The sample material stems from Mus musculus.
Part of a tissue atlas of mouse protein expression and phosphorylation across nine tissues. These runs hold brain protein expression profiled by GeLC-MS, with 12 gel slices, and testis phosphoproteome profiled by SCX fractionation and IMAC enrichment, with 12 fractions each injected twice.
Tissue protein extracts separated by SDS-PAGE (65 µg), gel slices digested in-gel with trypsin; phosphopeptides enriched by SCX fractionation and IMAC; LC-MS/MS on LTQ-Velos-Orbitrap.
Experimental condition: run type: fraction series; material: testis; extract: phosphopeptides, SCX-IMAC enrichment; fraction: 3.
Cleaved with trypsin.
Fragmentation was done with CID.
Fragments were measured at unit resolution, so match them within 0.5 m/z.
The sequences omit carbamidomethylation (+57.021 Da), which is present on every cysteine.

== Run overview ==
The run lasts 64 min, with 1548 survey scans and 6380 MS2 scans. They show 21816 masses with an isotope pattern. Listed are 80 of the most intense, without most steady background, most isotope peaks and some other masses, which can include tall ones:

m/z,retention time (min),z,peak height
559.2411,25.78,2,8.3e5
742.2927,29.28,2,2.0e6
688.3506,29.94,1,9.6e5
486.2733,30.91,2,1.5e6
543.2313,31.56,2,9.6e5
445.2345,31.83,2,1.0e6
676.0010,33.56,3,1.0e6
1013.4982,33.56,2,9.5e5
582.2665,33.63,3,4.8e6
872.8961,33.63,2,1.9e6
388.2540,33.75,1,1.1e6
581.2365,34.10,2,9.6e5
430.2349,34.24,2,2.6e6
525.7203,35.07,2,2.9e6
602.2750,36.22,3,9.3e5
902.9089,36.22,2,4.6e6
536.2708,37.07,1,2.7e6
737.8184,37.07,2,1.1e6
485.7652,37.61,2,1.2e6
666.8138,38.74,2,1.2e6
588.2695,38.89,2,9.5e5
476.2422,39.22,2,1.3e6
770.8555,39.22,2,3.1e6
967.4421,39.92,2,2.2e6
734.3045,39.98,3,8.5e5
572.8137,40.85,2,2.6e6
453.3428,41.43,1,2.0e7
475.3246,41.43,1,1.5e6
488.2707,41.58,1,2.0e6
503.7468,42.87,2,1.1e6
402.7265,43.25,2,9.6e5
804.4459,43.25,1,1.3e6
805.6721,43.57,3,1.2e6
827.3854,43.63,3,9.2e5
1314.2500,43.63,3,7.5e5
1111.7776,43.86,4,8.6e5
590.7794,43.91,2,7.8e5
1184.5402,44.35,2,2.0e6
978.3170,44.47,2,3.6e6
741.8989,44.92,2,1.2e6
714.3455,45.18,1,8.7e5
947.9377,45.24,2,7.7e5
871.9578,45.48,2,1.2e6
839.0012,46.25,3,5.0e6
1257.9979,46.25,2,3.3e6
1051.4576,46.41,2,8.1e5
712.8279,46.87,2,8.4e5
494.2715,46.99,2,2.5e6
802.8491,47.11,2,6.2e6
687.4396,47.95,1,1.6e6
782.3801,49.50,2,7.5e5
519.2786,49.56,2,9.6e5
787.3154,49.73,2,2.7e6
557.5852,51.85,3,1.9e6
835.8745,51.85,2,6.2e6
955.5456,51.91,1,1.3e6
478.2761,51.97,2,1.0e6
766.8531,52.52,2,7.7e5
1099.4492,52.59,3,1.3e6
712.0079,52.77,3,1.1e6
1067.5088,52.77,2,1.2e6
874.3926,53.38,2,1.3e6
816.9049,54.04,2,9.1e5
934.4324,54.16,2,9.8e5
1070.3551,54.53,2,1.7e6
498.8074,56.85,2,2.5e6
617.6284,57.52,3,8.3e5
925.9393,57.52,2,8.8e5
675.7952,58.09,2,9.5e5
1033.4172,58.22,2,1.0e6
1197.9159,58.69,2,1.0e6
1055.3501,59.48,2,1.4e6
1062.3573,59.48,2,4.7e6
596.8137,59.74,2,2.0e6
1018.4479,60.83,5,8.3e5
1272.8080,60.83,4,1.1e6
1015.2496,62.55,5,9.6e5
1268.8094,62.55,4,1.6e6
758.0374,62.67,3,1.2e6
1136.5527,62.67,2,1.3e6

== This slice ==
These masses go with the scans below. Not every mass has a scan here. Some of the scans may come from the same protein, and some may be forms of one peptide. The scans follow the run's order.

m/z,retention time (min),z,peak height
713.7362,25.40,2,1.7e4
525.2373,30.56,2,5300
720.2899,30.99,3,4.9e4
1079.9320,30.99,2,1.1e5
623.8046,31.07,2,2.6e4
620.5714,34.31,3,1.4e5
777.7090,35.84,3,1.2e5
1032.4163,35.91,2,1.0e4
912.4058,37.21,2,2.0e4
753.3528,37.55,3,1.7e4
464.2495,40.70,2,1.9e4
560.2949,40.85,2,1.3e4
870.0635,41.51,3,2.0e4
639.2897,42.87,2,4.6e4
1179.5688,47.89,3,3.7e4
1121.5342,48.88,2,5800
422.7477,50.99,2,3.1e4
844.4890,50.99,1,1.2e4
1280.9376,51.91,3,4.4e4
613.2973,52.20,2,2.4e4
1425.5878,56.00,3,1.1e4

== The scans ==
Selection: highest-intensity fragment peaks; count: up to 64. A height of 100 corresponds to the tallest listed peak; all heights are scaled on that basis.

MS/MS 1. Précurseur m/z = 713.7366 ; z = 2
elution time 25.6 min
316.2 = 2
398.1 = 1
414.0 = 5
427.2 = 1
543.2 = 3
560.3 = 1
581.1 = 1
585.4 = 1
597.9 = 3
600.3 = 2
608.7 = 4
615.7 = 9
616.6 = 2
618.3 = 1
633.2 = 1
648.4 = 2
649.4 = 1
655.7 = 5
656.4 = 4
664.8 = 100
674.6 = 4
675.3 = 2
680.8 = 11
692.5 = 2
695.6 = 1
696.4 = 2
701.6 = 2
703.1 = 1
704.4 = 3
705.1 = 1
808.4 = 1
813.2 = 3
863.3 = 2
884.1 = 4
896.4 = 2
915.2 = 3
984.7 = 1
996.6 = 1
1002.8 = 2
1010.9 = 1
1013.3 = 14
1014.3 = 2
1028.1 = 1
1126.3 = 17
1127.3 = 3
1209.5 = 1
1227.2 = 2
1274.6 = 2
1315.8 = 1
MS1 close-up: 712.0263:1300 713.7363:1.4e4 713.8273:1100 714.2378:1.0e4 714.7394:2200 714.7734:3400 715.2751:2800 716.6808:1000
Call: AKSEDS(ph)DAELS(ph)D
Confidence in the match: 0.70
Lower-ranked matches: AKS(ph)EDSDAELS(ph)D (prob. 0.30)
The site of the modification is ambiguous.
Source protein: Zinc finger MYM-type protein 4 (Zmym4, A2A791)
Fragment matches, taking the likeliest candidate:
* 414.0 = y3
* 543.2 = y4
* 896.4 = y7
* 813.2 = b7
* 884.1 = b8
* 1013.3 = b9
* 1126.3 = b10
* 316.2 = y3-H3PO4
* 600.3 = b6-H3PO4
* 915.2 = b9-H3PO4
* 664.8 = parent-H3PO4++
* 1014.3 = b9 M+1
* 1127.3 = b10 M+1

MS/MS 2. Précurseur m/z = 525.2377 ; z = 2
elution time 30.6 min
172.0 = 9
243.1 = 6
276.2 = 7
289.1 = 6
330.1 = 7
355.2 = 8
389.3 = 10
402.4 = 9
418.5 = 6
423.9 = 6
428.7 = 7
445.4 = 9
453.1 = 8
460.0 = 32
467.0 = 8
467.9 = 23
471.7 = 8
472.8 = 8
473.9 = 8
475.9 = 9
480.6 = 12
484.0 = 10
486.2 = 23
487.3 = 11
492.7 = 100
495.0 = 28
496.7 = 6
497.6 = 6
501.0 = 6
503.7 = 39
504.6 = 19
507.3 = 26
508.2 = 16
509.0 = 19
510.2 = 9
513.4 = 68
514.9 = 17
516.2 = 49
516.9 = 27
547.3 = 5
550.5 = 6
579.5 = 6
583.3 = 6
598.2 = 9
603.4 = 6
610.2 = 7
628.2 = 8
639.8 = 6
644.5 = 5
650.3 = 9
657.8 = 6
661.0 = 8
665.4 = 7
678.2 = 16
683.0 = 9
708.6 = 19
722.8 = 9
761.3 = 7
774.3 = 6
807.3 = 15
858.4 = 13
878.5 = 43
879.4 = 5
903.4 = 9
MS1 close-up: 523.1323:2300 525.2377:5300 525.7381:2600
Call: (carb)-QAEECITR
Confidence in the match: 0.85
Source protein: Glutathione S-transferase LANCL1 (Lancl1, O89112)
Fragment matches:
* 276.2 = y2
* 389.3 = y3
* 678.2 = y5
* 807.3 = y6
* 878.5 = y7
* 172.0 = b1
* 243.1 = b2
* 774.3 = b6
* 355.2 = b3-NH3
* 858.4 = b7-NH3
* 516.2 = parent-H2O++
* 879.4 = y7 M+1

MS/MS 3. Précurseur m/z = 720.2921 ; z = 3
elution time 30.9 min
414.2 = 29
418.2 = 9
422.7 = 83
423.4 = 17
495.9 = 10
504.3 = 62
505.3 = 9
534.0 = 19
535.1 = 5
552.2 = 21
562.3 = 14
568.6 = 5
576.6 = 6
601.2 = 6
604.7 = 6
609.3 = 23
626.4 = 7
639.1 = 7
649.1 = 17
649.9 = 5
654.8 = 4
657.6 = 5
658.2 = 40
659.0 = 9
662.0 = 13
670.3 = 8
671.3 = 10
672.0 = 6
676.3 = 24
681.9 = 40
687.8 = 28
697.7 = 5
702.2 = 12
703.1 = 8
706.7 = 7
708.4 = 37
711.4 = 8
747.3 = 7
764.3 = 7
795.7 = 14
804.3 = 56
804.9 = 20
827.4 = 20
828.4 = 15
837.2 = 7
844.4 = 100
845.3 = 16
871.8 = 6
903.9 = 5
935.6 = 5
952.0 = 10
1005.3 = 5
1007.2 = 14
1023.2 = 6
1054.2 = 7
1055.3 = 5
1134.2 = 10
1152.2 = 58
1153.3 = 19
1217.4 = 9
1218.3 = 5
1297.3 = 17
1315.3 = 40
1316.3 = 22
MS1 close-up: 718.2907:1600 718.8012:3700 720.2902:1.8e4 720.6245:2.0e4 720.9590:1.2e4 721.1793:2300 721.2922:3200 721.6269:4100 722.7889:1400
Call: DAS(ph)PTPSTDAEYPANGSGADR
Confidence in the match: 0.90
Lower-ranked matches: DASPT(ph)PSTDAEYPANGSGADR (prob. 0.10)
The site of the modification is ambiguous.
Source protein: Cytoplasmic protein NCK2 (Nck2, O55033)
Fragment matches, taking the likeliest candidate:
* 418.2 = y4
* 562.3 = y6
* 676.3 = y7
* 747.3 = y8
* 844.4 = y9
* 422.7 = y9++
* 1007.2 = y10
* 504.3 = y10++
* 568.6 = y11++
* 662.0 = y13++
* 804.3 = y16++
* 552.2 = b5
* 649.1 = b6
* 837.2 = b8
* 1023.2 = b10
* 1152.2 = b11
* 576.6 = b11++
* 1315.3 = b12
* 658.2 = b12++
* 706.7 = b13++
* 534.0 = b5-H2O
* 1005.3 = b10-H2O
* 1054.2 = b11-H3PO4
* 1134.2 = b11-H2O
* 1217.4 = b12-H3PO4
* 609.3 = b12-H3PO4++
* 697.7 = b13-H2O++
* 687.8 = parent-H3PO4+++
* 535.1 = b5-H2O M+1
* 845.3 = y9 M+1
* 1055.3 = b11-H3PO4 M+1
* 1153.3 = b11 M+1
* 1218.3 = b12-H3PO4 M+1
* 1316.3 = b12 M+1

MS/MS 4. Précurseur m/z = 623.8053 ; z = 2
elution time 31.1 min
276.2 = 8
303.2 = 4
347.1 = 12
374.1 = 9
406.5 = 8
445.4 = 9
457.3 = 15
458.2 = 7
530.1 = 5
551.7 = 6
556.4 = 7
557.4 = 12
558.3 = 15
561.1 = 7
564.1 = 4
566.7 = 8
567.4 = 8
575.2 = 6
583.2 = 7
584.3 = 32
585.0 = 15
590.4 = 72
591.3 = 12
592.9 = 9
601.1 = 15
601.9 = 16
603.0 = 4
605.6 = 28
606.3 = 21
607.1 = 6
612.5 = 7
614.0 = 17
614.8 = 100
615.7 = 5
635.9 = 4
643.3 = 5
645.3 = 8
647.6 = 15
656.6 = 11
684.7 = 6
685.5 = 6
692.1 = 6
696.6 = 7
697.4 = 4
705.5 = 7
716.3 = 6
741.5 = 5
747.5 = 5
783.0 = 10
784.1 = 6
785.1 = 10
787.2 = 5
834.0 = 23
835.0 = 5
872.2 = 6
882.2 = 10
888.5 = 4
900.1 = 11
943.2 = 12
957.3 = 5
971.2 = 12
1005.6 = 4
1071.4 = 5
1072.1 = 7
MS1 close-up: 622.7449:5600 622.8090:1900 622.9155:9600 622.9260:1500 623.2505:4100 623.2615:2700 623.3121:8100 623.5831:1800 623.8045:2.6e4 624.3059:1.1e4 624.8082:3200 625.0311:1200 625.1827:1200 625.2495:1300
Call: (ac)-AGAGSNGETLATR
Confidence in the match: 0.99
Source protein: RIKEN cDNA 1700019A02 gene (1700019A02Rik, Q9DA74)
Fragment matches:
* 276.2 = y2
* 347.1 = y3
* 561.1 = y5
* 374.1 = y7++
* 1005.6 = y10
* 567.4 = y12++
* 787.2 = b9
* 900.1 = b10
* 971.2 = b11
* 558.3 = y12-H2O++
* 882.2 = b10-H2O
* 614.8 = parent-H2O++

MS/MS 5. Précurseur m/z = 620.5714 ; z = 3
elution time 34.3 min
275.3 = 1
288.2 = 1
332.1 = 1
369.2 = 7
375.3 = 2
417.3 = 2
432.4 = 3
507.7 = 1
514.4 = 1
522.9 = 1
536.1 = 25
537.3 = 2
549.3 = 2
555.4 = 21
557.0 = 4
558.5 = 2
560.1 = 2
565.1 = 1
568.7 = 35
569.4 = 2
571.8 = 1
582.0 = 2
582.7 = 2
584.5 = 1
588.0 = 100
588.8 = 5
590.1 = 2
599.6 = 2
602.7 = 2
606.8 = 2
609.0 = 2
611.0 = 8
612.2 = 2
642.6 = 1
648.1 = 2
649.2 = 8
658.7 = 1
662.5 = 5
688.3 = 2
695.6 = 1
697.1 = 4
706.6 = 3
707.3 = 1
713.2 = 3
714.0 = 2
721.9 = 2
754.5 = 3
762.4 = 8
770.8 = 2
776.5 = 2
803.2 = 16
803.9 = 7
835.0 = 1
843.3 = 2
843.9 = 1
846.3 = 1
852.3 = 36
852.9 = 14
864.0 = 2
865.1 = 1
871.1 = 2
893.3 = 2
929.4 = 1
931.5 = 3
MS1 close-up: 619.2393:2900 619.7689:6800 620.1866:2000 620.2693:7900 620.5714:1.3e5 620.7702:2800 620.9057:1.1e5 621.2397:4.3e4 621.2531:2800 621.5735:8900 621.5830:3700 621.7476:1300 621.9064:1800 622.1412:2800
Call: unknown

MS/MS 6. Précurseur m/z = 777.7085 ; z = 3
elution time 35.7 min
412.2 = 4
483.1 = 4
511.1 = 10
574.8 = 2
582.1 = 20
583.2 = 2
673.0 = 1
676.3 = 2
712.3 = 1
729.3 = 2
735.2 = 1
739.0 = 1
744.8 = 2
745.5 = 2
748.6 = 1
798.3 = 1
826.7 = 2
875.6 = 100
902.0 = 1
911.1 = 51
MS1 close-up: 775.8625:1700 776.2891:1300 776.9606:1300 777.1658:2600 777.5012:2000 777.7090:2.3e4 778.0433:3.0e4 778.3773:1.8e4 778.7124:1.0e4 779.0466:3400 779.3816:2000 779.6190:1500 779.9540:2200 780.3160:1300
Call: (pyro)-QGQDVAPPPNPVPQRTS(ph)PTGPK
Confidence in the match: 0.75
Lower-ranked matches: (pyro)-QGQDVAPPPNPVPQRT(ph)SPTGPK (prob. 0.10); (pyro)-QGQDVAPPPNPVPQRTSPT(ph)GPK (prob. 0.05)
The site of the modification is ambiguous.
Source protein: Microtubule-associated protein RP/EB family member 3 (Mapre3, D3Z6G3)
Fragment matches, taking the likeliest candidate:
* 574.8 = y10++
* 875.6 = y16++
* 911.1 = y17++
* 412.2 = b4
* 511.1 = b5
* 582.1 = b6
* 483.1 = a5
* 583.2 = b6 M+1

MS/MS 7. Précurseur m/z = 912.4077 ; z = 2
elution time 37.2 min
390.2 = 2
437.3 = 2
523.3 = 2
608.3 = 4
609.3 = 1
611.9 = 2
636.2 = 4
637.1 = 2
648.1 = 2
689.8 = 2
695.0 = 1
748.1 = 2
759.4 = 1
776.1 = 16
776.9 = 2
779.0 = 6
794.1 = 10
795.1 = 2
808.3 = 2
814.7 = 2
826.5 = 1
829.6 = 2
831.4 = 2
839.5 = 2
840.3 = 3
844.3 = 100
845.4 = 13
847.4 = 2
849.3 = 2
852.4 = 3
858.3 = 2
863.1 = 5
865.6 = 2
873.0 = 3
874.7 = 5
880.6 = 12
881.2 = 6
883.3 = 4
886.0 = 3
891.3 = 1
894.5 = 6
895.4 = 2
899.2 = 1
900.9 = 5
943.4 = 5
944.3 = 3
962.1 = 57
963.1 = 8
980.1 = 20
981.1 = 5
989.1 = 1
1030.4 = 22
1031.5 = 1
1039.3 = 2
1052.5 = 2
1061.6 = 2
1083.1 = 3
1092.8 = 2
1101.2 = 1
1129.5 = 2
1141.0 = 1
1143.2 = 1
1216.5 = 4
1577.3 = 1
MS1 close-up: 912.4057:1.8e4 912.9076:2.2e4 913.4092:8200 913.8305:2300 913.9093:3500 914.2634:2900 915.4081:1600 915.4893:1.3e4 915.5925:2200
Call: MQYNASVSVPDSSGPER
Confidence in the match: 0.90
Source protein: a variant or close relative of Heterogeneous nuclear ribonucleoprotein K (Hnrnpk, P61979)
Fragment matches:
* 844.3 = y8
* 943.4 = y9
* 1030.4 = y10
* 1129.5 = y11
* 1216.5 = y12
* 608.3 = b5
* 794.1 = b7
* 881.2 = b8
* 980.1 = b9
* 776.1 = b7-H2O
* 962.1 = b9-H2O
* 609.3 = b5 M+1
* 795.1 = b7 M+1
* 845.4 = y8 M+1
* 944.3 = y9 M+1
* 963.1 = b9-H2O M+1
* 981.1 = b9 M+1
* 1031.5 = y10 M+1

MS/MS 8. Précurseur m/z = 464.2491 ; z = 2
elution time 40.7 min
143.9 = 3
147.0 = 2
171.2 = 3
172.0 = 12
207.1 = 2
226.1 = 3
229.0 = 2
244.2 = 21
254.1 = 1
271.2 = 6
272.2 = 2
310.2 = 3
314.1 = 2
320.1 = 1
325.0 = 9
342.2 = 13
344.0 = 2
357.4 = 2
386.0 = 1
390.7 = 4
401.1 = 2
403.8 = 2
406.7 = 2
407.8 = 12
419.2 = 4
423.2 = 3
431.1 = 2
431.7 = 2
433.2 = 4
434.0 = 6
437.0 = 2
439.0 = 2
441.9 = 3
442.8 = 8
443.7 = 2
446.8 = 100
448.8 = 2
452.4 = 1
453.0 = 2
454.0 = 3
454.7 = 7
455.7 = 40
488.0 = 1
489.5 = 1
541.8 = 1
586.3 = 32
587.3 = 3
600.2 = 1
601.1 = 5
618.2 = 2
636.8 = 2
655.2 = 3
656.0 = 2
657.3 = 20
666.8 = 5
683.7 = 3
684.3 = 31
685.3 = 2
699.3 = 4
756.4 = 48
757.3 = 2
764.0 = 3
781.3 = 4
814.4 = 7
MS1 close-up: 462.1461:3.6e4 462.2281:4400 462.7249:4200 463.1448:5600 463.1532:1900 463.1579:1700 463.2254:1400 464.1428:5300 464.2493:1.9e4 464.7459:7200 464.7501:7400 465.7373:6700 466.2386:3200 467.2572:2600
Call: (carb)-QVAYIYK
Confidence in the match: 0.85
Source protein: Adenylyl cyclase-associated protein 1 (Cap1, P40124)
Fragment matches:
* 147.0 = y1
* 310.2 = y2
* 423.2 = y3
* 586.3 = y4
* 657.3 = y5
* 756.4 = y6
* 172.0 = b1
* 271.2 = b2
* 342.2 = b3
* 781.3 = b6
* 325.0 = b3-NH3
* 143.9 = a1
* 455.7 = parent-H2O++
* 587.3 = y4 M+1
* 757.3 = y6 M+1

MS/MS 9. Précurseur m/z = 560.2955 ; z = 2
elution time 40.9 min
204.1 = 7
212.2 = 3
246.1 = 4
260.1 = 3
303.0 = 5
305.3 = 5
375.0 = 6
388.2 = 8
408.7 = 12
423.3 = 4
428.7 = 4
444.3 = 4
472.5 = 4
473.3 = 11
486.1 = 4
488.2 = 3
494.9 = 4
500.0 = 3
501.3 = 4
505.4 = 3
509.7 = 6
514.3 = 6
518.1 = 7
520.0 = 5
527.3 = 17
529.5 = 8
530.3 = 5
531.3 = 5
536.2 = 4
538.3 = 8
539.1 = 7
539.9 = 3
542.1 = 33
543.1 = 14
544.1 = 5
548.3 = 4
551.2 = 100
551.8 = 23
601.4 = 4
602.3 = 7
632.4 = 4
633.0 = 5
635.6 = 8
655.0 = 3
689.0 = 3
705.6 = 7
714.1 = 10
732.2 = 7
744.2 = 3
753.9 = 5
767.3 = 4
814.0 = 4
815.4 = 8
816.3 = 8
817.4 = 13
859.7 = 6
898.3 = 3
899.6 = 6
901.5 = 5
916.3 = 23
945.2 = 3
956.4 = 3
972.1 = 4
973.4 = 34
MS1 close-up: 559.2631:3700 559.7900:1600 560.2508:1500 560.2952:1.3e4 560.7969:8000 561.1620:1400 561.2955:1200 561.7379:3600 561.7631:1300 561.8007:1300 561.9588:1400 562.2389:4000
Call: (carb)-CVNTTLQIK
Confidence in the match: 0.90
Source protein: Adenylyl cyclase-associated protein 1 (Cap1, P40124)
Fragment matches:
* 260.1 = y2
* 388.2 = y3
* 501.3 = y4
* 602.3 = y5
* 817.4 = y7
* 916.3 = y8
* 204.1 = b1
* 303.0 = b2
* 518.1 = b4
* 732.2 = b6
* 973.4 = b8
* 898.3 = y8-H2O
* 500.0 = b4-H2O
* 714.1 = b6-H2O
* 956.4 = b8-NH3
* 551.2 = parent-H2O++

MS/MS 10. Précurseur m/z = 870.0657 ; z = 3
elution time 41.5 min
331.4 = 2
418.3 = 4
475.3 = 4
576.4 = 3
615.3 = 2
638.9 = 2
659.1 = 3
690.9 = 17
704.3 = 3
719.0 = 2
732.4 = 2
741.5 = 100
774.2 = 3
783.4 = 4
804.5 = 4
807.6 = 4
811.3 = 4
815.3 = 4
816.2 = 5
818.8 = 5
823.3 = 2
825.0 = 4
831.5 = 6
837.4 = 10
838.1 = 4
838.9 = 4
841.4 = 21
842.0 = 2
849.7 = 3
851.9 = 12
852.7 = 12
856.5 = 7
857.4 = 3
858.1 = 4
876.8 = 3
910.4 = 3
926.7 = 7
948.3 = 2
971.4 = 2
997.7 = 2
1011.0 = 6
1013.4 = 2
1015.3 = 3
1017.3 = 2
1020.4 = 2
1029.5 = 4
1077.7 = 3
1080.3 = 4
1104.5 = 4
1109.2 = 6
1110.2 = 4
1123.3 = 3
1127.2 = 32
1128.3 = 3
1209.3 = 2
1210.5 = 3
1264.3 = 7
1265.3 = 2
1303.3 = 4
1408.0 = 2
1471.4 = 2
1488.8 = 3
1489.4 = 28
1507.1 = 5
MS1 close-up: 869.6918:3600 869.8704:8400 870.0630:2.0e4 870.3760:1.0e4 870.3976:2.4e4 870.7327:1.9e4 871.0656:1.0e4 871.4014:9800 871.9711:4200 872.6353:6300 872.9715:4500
Call: SSSIDGS(ph)NVTVTPGPGEQTVDVEPR
Confidence in the match: 0.30
Lower-ranked matches: SS(ph)SIDGSNVTVTPGPGEQTVDVEPR (prob. 0.20); SSS(ph)IDGSNVTVTPGPGEQTVDVEPR (prob. 0.20); S(ph)SSIDGSNVTVTPGPGEQTVDVEPR (prob. 0.15)
The site of the modification is ambiguous.
Source protein: Isoform 2 of Transcriptional-regulating factor 1 (Trerf1, Q8BXJ2-2) (or a close relative)
Fragment matches, taking the likeliest candidate:
* 615.3 = y5
* 690.9 = y13++
* 741.5 = y14++
* 841.4 = y16++
* 1127.2 = b11
* 1104.5 = b22++
* 1011.0 = y20-H3PO4++
* 811.3 = b8-NH3
* 910.4 = b9-NH3
* 1029.5 = b11-H3PO4
* 1210.5 = b12-H2O
* 837.4 = parent-H3PO4+++
* 1128.3 = b11 M+1

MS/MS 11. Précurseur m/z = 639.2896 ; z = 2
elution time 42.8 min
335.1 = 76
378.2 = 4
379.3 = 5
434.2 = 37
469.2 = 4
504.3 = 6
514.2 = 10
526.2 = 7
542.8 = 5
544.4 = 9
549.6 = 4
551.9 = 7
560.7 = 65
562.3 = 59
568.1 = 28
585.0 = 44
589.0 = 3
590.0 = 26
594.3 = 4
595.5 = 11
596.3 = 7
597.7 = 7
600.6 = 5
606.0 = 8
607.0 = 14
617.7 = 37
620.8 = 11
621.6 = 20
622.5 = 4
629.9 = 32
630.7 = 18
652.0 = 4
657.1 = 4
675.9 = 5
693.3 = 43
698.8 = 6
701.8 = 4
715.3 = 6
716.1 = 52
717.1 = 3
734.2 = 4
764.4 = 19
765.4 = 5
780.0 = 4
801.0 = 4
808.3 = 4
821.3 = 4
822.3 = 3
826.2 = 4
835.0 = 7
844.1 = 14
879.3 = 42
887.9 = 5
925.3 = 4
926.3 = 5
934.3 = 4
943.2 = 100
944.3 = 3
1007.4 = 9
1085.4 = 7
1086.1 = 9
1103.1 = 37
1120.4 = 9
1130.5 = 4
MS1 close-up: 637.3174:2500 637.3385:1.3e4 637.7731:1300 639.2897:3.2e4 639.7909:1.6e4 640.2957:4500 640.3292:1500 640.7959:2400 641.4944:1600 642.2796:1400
Call: (carb)-NLQDAMQVCR
Confidence in the match: 0.90
Source protein: T-complex protein 1 subunit gamma (Cct3, P80318)
Fragment matches:
* 335.1 = y2
* 434.2 = y3
* 562.3 = y4
* 693.3 = y5
* 764.4 = y6
* 879.3 = y7
* 1007.4 = y8
* 504.3 = y8++
* 1120.4 = y9
* 560.7 = y9++
* 514.2 = b4
* 585.0 = b5
* 716.1 = b6
* 844.1 = b7
* 943.2 = b8
* 568.1 = b5-NH3
* 826.2 = b7-H2O
* 925.3 = b8-H2O
* 926.3 = b8-NH3
* 1085.4 = b9-H2O
* 629.9 = parent-H2O++
* 717.1 = b6 M+1
* 765.4 = y6 M+1
* 944.3 = b8 M+1

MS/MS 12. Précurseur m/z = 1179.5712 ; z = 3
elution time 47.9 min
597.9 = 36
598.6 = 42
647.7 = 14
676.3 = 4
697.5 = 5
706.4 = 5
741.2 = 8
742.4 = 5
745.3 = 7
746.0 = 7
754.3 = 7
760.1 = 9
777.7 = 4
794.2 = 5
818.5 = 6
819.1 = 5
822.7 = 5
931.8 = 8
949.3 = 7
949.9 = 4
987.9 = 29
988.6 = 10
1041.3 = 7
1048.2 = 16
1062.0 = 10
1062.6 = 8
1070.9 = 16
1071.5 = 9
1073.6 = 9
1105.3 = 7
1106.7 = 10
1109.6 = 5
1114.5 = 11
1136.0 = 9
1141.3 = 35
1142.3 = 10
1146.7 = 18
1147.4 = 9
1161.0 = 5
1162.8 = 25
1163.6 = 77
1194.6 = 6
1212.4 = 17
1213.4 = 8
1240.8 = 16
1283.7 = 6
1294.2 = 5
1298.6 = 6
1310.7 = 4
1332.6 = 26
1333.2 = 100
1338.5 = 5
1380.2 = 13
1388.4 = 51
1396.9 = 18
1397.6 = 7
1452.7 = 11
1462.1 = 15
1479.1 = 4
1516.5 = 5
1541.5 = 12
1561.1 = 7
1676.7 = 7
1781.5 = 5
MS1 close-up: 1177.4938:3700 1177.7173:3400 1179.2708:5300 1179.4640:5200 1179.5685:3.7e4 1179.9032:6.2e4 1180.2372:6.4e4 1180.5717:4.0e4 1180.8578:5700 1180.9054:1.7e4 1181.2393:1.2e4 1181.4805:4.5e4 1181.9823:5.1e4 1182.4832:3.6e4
Call: (ac)-ASSEQAEQPNQPSS(ph)PPGSENVVPREPLIATAVK
Confidence in the match: 0.80
Lower-ranked matches: (ac)-ASSEQAEQPNQPS(ph)SPPGSENVVPREPLIATAVK (prob. 0.10)
The site of the modification is ambiguous.
Source protein: Peroxisomal membrane protein PEX14 (Pex14, Q9R0A0)
Fragment matches, taking the likeliest candidate:
* 597.9 = y11++
* 647.7 = y12++
* 754.3 = y14++
* 987.9 = y19++
* 1070.9 = y20++
* 1163.6 = y22++
* 1332.6 = y25++
* 1396.9 = y26++
* 1561.1 = y29++
* 745.3 = b7
* 1212.4 = b11
* 1298.6 = b24++
* 1062.0 = y20-H2O++
* 1283.7 = y25-H3PO4++
* 1114.5 = y21++ or y22-H3PO4++
* 1452.7 = y27-NH3++ or y27-H2O++
* 1213.4 = b11 M+1

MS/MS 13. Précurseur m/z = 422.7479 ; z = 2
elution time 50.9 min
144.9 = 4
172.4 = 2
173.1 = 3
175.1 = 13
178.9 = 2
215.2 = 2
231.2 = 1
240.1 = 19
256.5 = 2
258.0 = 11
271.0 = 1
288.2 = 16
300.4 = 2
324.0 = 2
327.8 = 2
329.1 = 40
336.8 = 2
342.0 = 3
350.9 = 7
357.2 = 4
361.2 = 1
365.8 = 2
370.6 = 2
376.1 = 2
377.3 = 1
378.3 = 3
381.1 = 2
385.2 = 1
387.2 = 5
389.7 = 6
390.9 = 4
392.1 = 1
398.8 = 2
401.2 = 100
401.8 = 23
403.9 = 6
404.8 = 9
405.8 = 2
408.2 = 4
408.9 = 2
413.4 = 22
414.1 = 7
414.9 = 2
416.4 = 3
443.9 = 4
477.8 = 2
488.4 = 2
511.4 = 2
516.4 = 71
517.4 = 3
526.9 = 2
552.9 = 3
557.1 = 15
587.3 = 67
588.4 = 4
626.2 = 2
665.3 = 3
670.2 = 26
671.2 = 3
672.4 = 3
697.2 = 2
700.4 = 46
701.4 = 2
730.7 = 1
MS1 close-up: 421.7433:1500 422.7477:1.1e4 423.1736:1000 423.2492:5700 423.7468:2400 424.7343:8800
Call: (carb)-TIADIIR
Confidence in the match: 0.90
Source protein: T-complex protein 1 subunit gamma (Cct3, P80318) (or a close relative)
Fragment matches:
* 175.1 = y1
* 288.2 = y2
* 401.2 = y3
* 516.4 = y4
* 587.3 = y5
* 700.4 = y6
* 144.9 = b1
* 258.0 = b2
* 329.1 = b3
* 557.1 = b5
* 670.2 = b6
* 240.1 = b2-H2O
* 413.4 = parent-H2O++
* 517.4 = y4 M+1
* 588.4 = y5 M+1
* 671.2 = b6 M+1
* 701.4 = y6 M+1

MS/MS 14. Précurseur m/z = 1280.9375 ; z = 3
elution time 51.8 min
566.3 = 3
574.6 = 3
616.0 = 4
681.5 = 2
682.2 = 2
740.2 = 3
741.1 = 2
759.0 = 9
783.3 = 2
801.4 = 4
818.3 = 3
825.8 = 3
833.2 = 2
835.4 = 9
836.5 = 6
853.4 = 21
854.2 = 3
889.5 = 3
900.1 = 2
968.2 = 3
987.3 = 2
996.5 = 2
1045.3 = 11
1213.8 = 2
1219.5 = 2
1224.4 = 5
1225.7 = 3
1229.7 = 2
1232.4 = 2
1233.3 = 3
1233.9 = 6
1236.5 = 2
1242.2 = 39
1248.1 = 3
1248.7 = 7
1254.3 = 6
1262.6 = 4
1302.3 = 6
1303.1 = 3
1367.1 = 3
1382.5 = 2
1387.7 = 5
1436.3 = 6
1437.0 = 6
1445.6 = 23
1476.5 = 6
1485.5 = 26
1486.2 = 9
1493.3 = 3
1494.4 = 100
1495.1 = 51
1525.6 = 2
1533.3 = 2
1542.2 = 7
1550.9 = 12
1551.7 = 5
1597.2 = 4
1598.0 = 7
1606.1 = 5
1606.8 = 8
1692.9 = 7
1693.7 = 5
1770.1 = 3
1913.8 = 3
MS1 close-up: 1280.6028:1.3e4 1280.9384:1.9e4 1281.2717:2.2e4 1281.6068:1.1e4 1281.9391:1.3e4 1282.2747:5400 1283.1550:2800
Call: VALGDGVQLPPGDYS(ph)TTPGGTLFSTT(ph)PGGTRIIYDR at M+1
Confidence in the match: 0.25
Lower-ranked matches: VALGDGVQLPPGDYSTT(ph)PGGTLFSTT(ph)PGGTRIIYDR at M+1 (prob. 0.15); VALGDGVQLPPGDYS(ph)TTPGGTLFS(ph)TTPGGTRIIYDR at M+1 (prob. 0.10); VALGDGVQLPPGDYST(ph)TPGGTLFSTT(ph)PGGTRIIYDR at M+1 (prob. 0.10)
The site of the modification is ambiguous.
Source protein: Eukaryotic translation initiation factor 4E-binding protein 1 (Eif4ebp1, Q60876), if the peptide is right
Fragment matches, taking the likeliest candidate:
* 566.3 = y4
* 835.4 = y6
* 759.0 = y13++
* 968.2 = y17++
* 1045.3 = y19++
* 1229.7 = y22++
* 1445.6 = y26++
* 1494.4 = y27++
* 1550.9 = y28++
* 1692.9 = y31++
* 853.4 = b9
* 1219.5 = b13
* 1382.5 = b14
* 616.0 = y11-H3PO4++
* 783.3 = y14-H3PO4++
* 1485.5 = y27-H2O++ or y27-NH3++
* 854.2 = b9 M+1

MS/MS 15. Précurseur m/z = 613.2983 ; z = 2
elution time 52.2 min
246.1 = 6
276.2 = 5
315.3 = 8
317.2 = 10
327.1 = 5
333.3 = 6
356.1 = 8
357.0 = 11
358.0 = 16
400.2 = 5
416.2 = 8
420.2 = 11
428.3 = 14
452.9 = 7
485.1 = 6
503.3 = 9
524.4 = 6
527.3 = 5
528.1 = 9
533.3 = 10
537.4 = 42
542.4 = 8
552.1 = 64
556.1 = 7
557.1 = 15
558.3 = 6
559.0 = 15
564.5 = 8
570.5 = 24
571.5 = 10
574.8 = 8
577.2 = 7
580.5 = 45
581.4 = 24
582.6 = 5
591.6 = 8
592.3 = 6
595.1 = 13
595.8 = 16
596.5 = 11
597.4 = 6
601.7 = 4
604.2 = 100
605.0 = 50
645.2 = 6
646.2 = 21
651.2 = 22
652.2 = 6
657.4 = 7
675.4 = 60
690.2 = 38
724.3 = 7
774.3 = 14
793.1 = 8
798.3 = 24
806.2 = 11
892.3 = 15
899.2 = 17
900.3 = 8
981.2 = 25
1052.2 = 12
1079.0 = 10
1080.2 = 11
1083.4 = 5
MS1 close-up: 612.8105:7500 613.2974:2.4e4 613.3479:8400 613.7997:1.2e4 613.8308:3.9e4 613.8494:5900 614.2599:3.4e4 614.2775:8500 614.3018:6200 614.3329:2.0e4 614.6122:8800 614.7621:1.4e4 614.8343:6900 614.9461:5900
Call: (carb)-VIATFACSGEK
Confidence in the match: 0.90
Source protein: 4-trimethylaminobutyraldehyde dehydrogenase (Aldh9a1, Q9JLJ2)
Fragment matches:
* 276.2 = y2
* 333.3 = y3
* 420.2 = y4
* 580.5 = y5
* 651.2 = y6
* 798.3 = y7
* 899.2 = y8
* 1083.4 = y10
* 542.4 = y10++
* 327.1 = b3
* 428.3 = b4
* 646.2 = b6
* 806.2 = b7
* 400.2 = a4
* 604.2 = parent-H2O++
* 652.2 = y6 M+1
* 900.3 = y8 M+1

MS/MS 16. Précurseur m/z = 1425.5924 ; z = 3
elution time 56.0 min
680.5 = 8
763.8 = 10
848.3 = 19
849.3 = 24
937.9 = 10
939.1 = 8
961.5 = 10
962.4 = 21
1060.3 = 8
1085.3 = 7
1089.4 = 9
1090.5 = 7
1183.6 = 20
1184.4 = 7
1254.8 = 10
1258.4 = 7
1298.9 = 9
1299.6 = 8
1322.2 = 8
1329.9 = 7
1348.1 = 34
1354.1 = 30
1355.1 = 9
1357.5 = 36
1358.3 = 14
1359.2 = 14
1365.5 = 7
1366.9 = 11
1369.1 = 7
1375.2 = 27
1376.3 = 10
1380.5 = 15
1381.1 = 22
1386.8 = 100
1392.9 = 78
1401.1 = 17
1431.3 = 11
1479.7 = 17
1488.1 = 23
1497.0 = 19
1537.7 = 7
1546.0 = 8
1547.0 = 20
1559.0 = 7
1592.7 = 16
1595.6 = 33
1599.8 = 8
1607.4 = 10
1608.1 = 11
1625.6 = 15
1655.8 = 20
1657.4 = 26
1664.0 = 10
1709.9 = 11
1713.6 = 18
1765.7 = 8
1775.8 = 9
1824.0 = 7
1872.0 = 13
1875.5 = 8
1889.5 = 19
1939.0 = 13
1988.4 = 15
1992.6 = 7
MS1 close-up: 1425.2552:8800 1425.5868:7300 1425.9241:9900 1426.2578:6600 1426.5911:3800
Call: DPSVDITQ(deam)DLVDES(ph)EEERFDDM(ox)SS(ph)PGLELPSCELSR at M+1
Confidence in the match: 0.60
Lower-ranked matches: DPSVDITQDLVDES(ph)EEERFDDM(ox)SS(ph)PGLELPSCELSR at M+2 (prob. 0.15); DPSVDITQDLVDESEEERFDDM(ox)S(ph)S(ph)PGLELPSCELSR at M+2 (prob. 0.10)
Source protein: Serine/threonine-protein phosphatase 4 regulatory subunit 3A (Ppp4r3a, Q6P2K6)
Fragment matches, taking the likeliest candidate:
* 848.3 = y7
* 961.5 = y8
* 1357.5 = y12
* 1488.1 = y24++
* 1824.0 = y30++
* 1386.8 = y35+++
* 1085.3 = b10
* 1299.6 = b12
* 1595.6 = b14
* 1258.4 = b21++
* 1592.7 = b27++
* 1657.4 = b28++
* 1775.8 = y16-H3PO4
* 1889.5 = y32-H3PO4++
* 1939.0 = y33-H3PO4++
* 1608.1 = b28-H3PO4++
* 1713.6 = b29++ or b30-H3PO4++
* 1392.9 = parent-H3PO4+++
* 1358.3 = y12 M+1

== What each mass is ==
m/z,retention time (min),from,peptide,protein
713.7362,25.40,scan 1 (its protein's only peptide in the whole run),AKSEDS(ph)DAELS(ph)D (site uncertain),Zmym4 (rests on one peptide)
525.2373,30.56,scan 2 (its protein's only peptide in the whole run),(carb)-QAEECITR,Lancl1 (rests on one peptide)
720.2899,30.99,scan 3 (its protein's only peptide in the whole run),DAS(ph)PTPSTDAEYPANGSGADR (site uncertain),Nck2 (rests on one peptide)
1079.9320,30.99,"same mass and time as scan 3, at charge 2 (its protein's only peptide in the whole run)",DAS(ph)PTPSTDAEYPANGSGADR (site uncertain),Nck2 (rests on one peptide)
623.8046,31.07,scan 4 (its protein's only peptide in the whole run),(ac)-AGAGSNGETLATR,RIKEN cDNA 1700019A02 gene (Q9DA74) (rests on one peptide)
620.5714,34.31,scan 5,unassigned,-
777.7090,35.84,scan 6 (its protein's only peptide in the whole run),(pyro)-QGQDVAPPPNPVPQRTS(ph)PTGPK (site uncertain),Mapre3 (rests on one peptide)
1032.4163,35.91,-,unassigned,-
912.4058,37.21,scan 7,MQYNASVSVPDSSGPER,a variant or close relative of Hnrnpk
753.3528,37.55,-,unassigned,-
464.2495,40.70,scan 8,(carb)-QVAYIYK,Cap1
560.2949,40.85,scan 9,(carb)-CVNTTLQIK,Cap1
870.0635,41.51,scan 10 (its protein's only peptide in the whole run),SSSIDGS(ph)NVTVTPGPGEQTVDVEPR (site uncertain),Trerf1 (or a close relative) (rests on one peptide)
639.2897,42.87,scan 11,(carb)-NLQDAMQVCR,Cct3
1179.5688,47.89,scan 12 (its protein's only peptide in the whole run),(ac)-ASSEQAEQPNQPSS(ph)PPGSENVVPREPLIATAVK (site uncertain),Pex14 (rests on one peptide)
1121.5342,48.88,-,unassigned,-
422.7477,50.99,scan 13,(carb)-TIADIIR,Cct3 (or a close relative)
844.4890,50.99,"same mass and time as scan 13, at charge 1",(carb)-TIADIIR,Cct3 (or a close relative)
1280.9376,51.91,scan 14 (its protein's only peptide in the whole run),VALGDGVQLPPGDYS(ph)TTPGGTLFSTT(ph)PGGTRIIYDR at M+1 (only a guess),"Eif4ebp1, if the peptide is right (rests on one peptide)"
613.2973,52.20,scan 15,(carb)-VIATFACSGEK,Aldh9a1
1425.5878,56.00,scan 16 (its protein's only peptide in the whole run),DPSVDITQ(deam)DLVDES(ph)EEERFDDM(ox)SS(ph)PGLELPSCELSR at M+1 (modification uncertain),Ppp4r3a (rests on one peptide)

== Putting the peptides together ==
- Scans 8 and 9: 2 peptides of Adenylyl cyclase-associated protein 1 (Cap1, P40124). These scans cover residues 348-363 of its 474 residues.
- Scans 11 and 13: 2 peptides of T-complex protein 1 subunit gamma (Cct3, P80318). These scans cover residues 32-38 and 390-399 of its 545 residues. 1 of the peptides could also come from a close relative.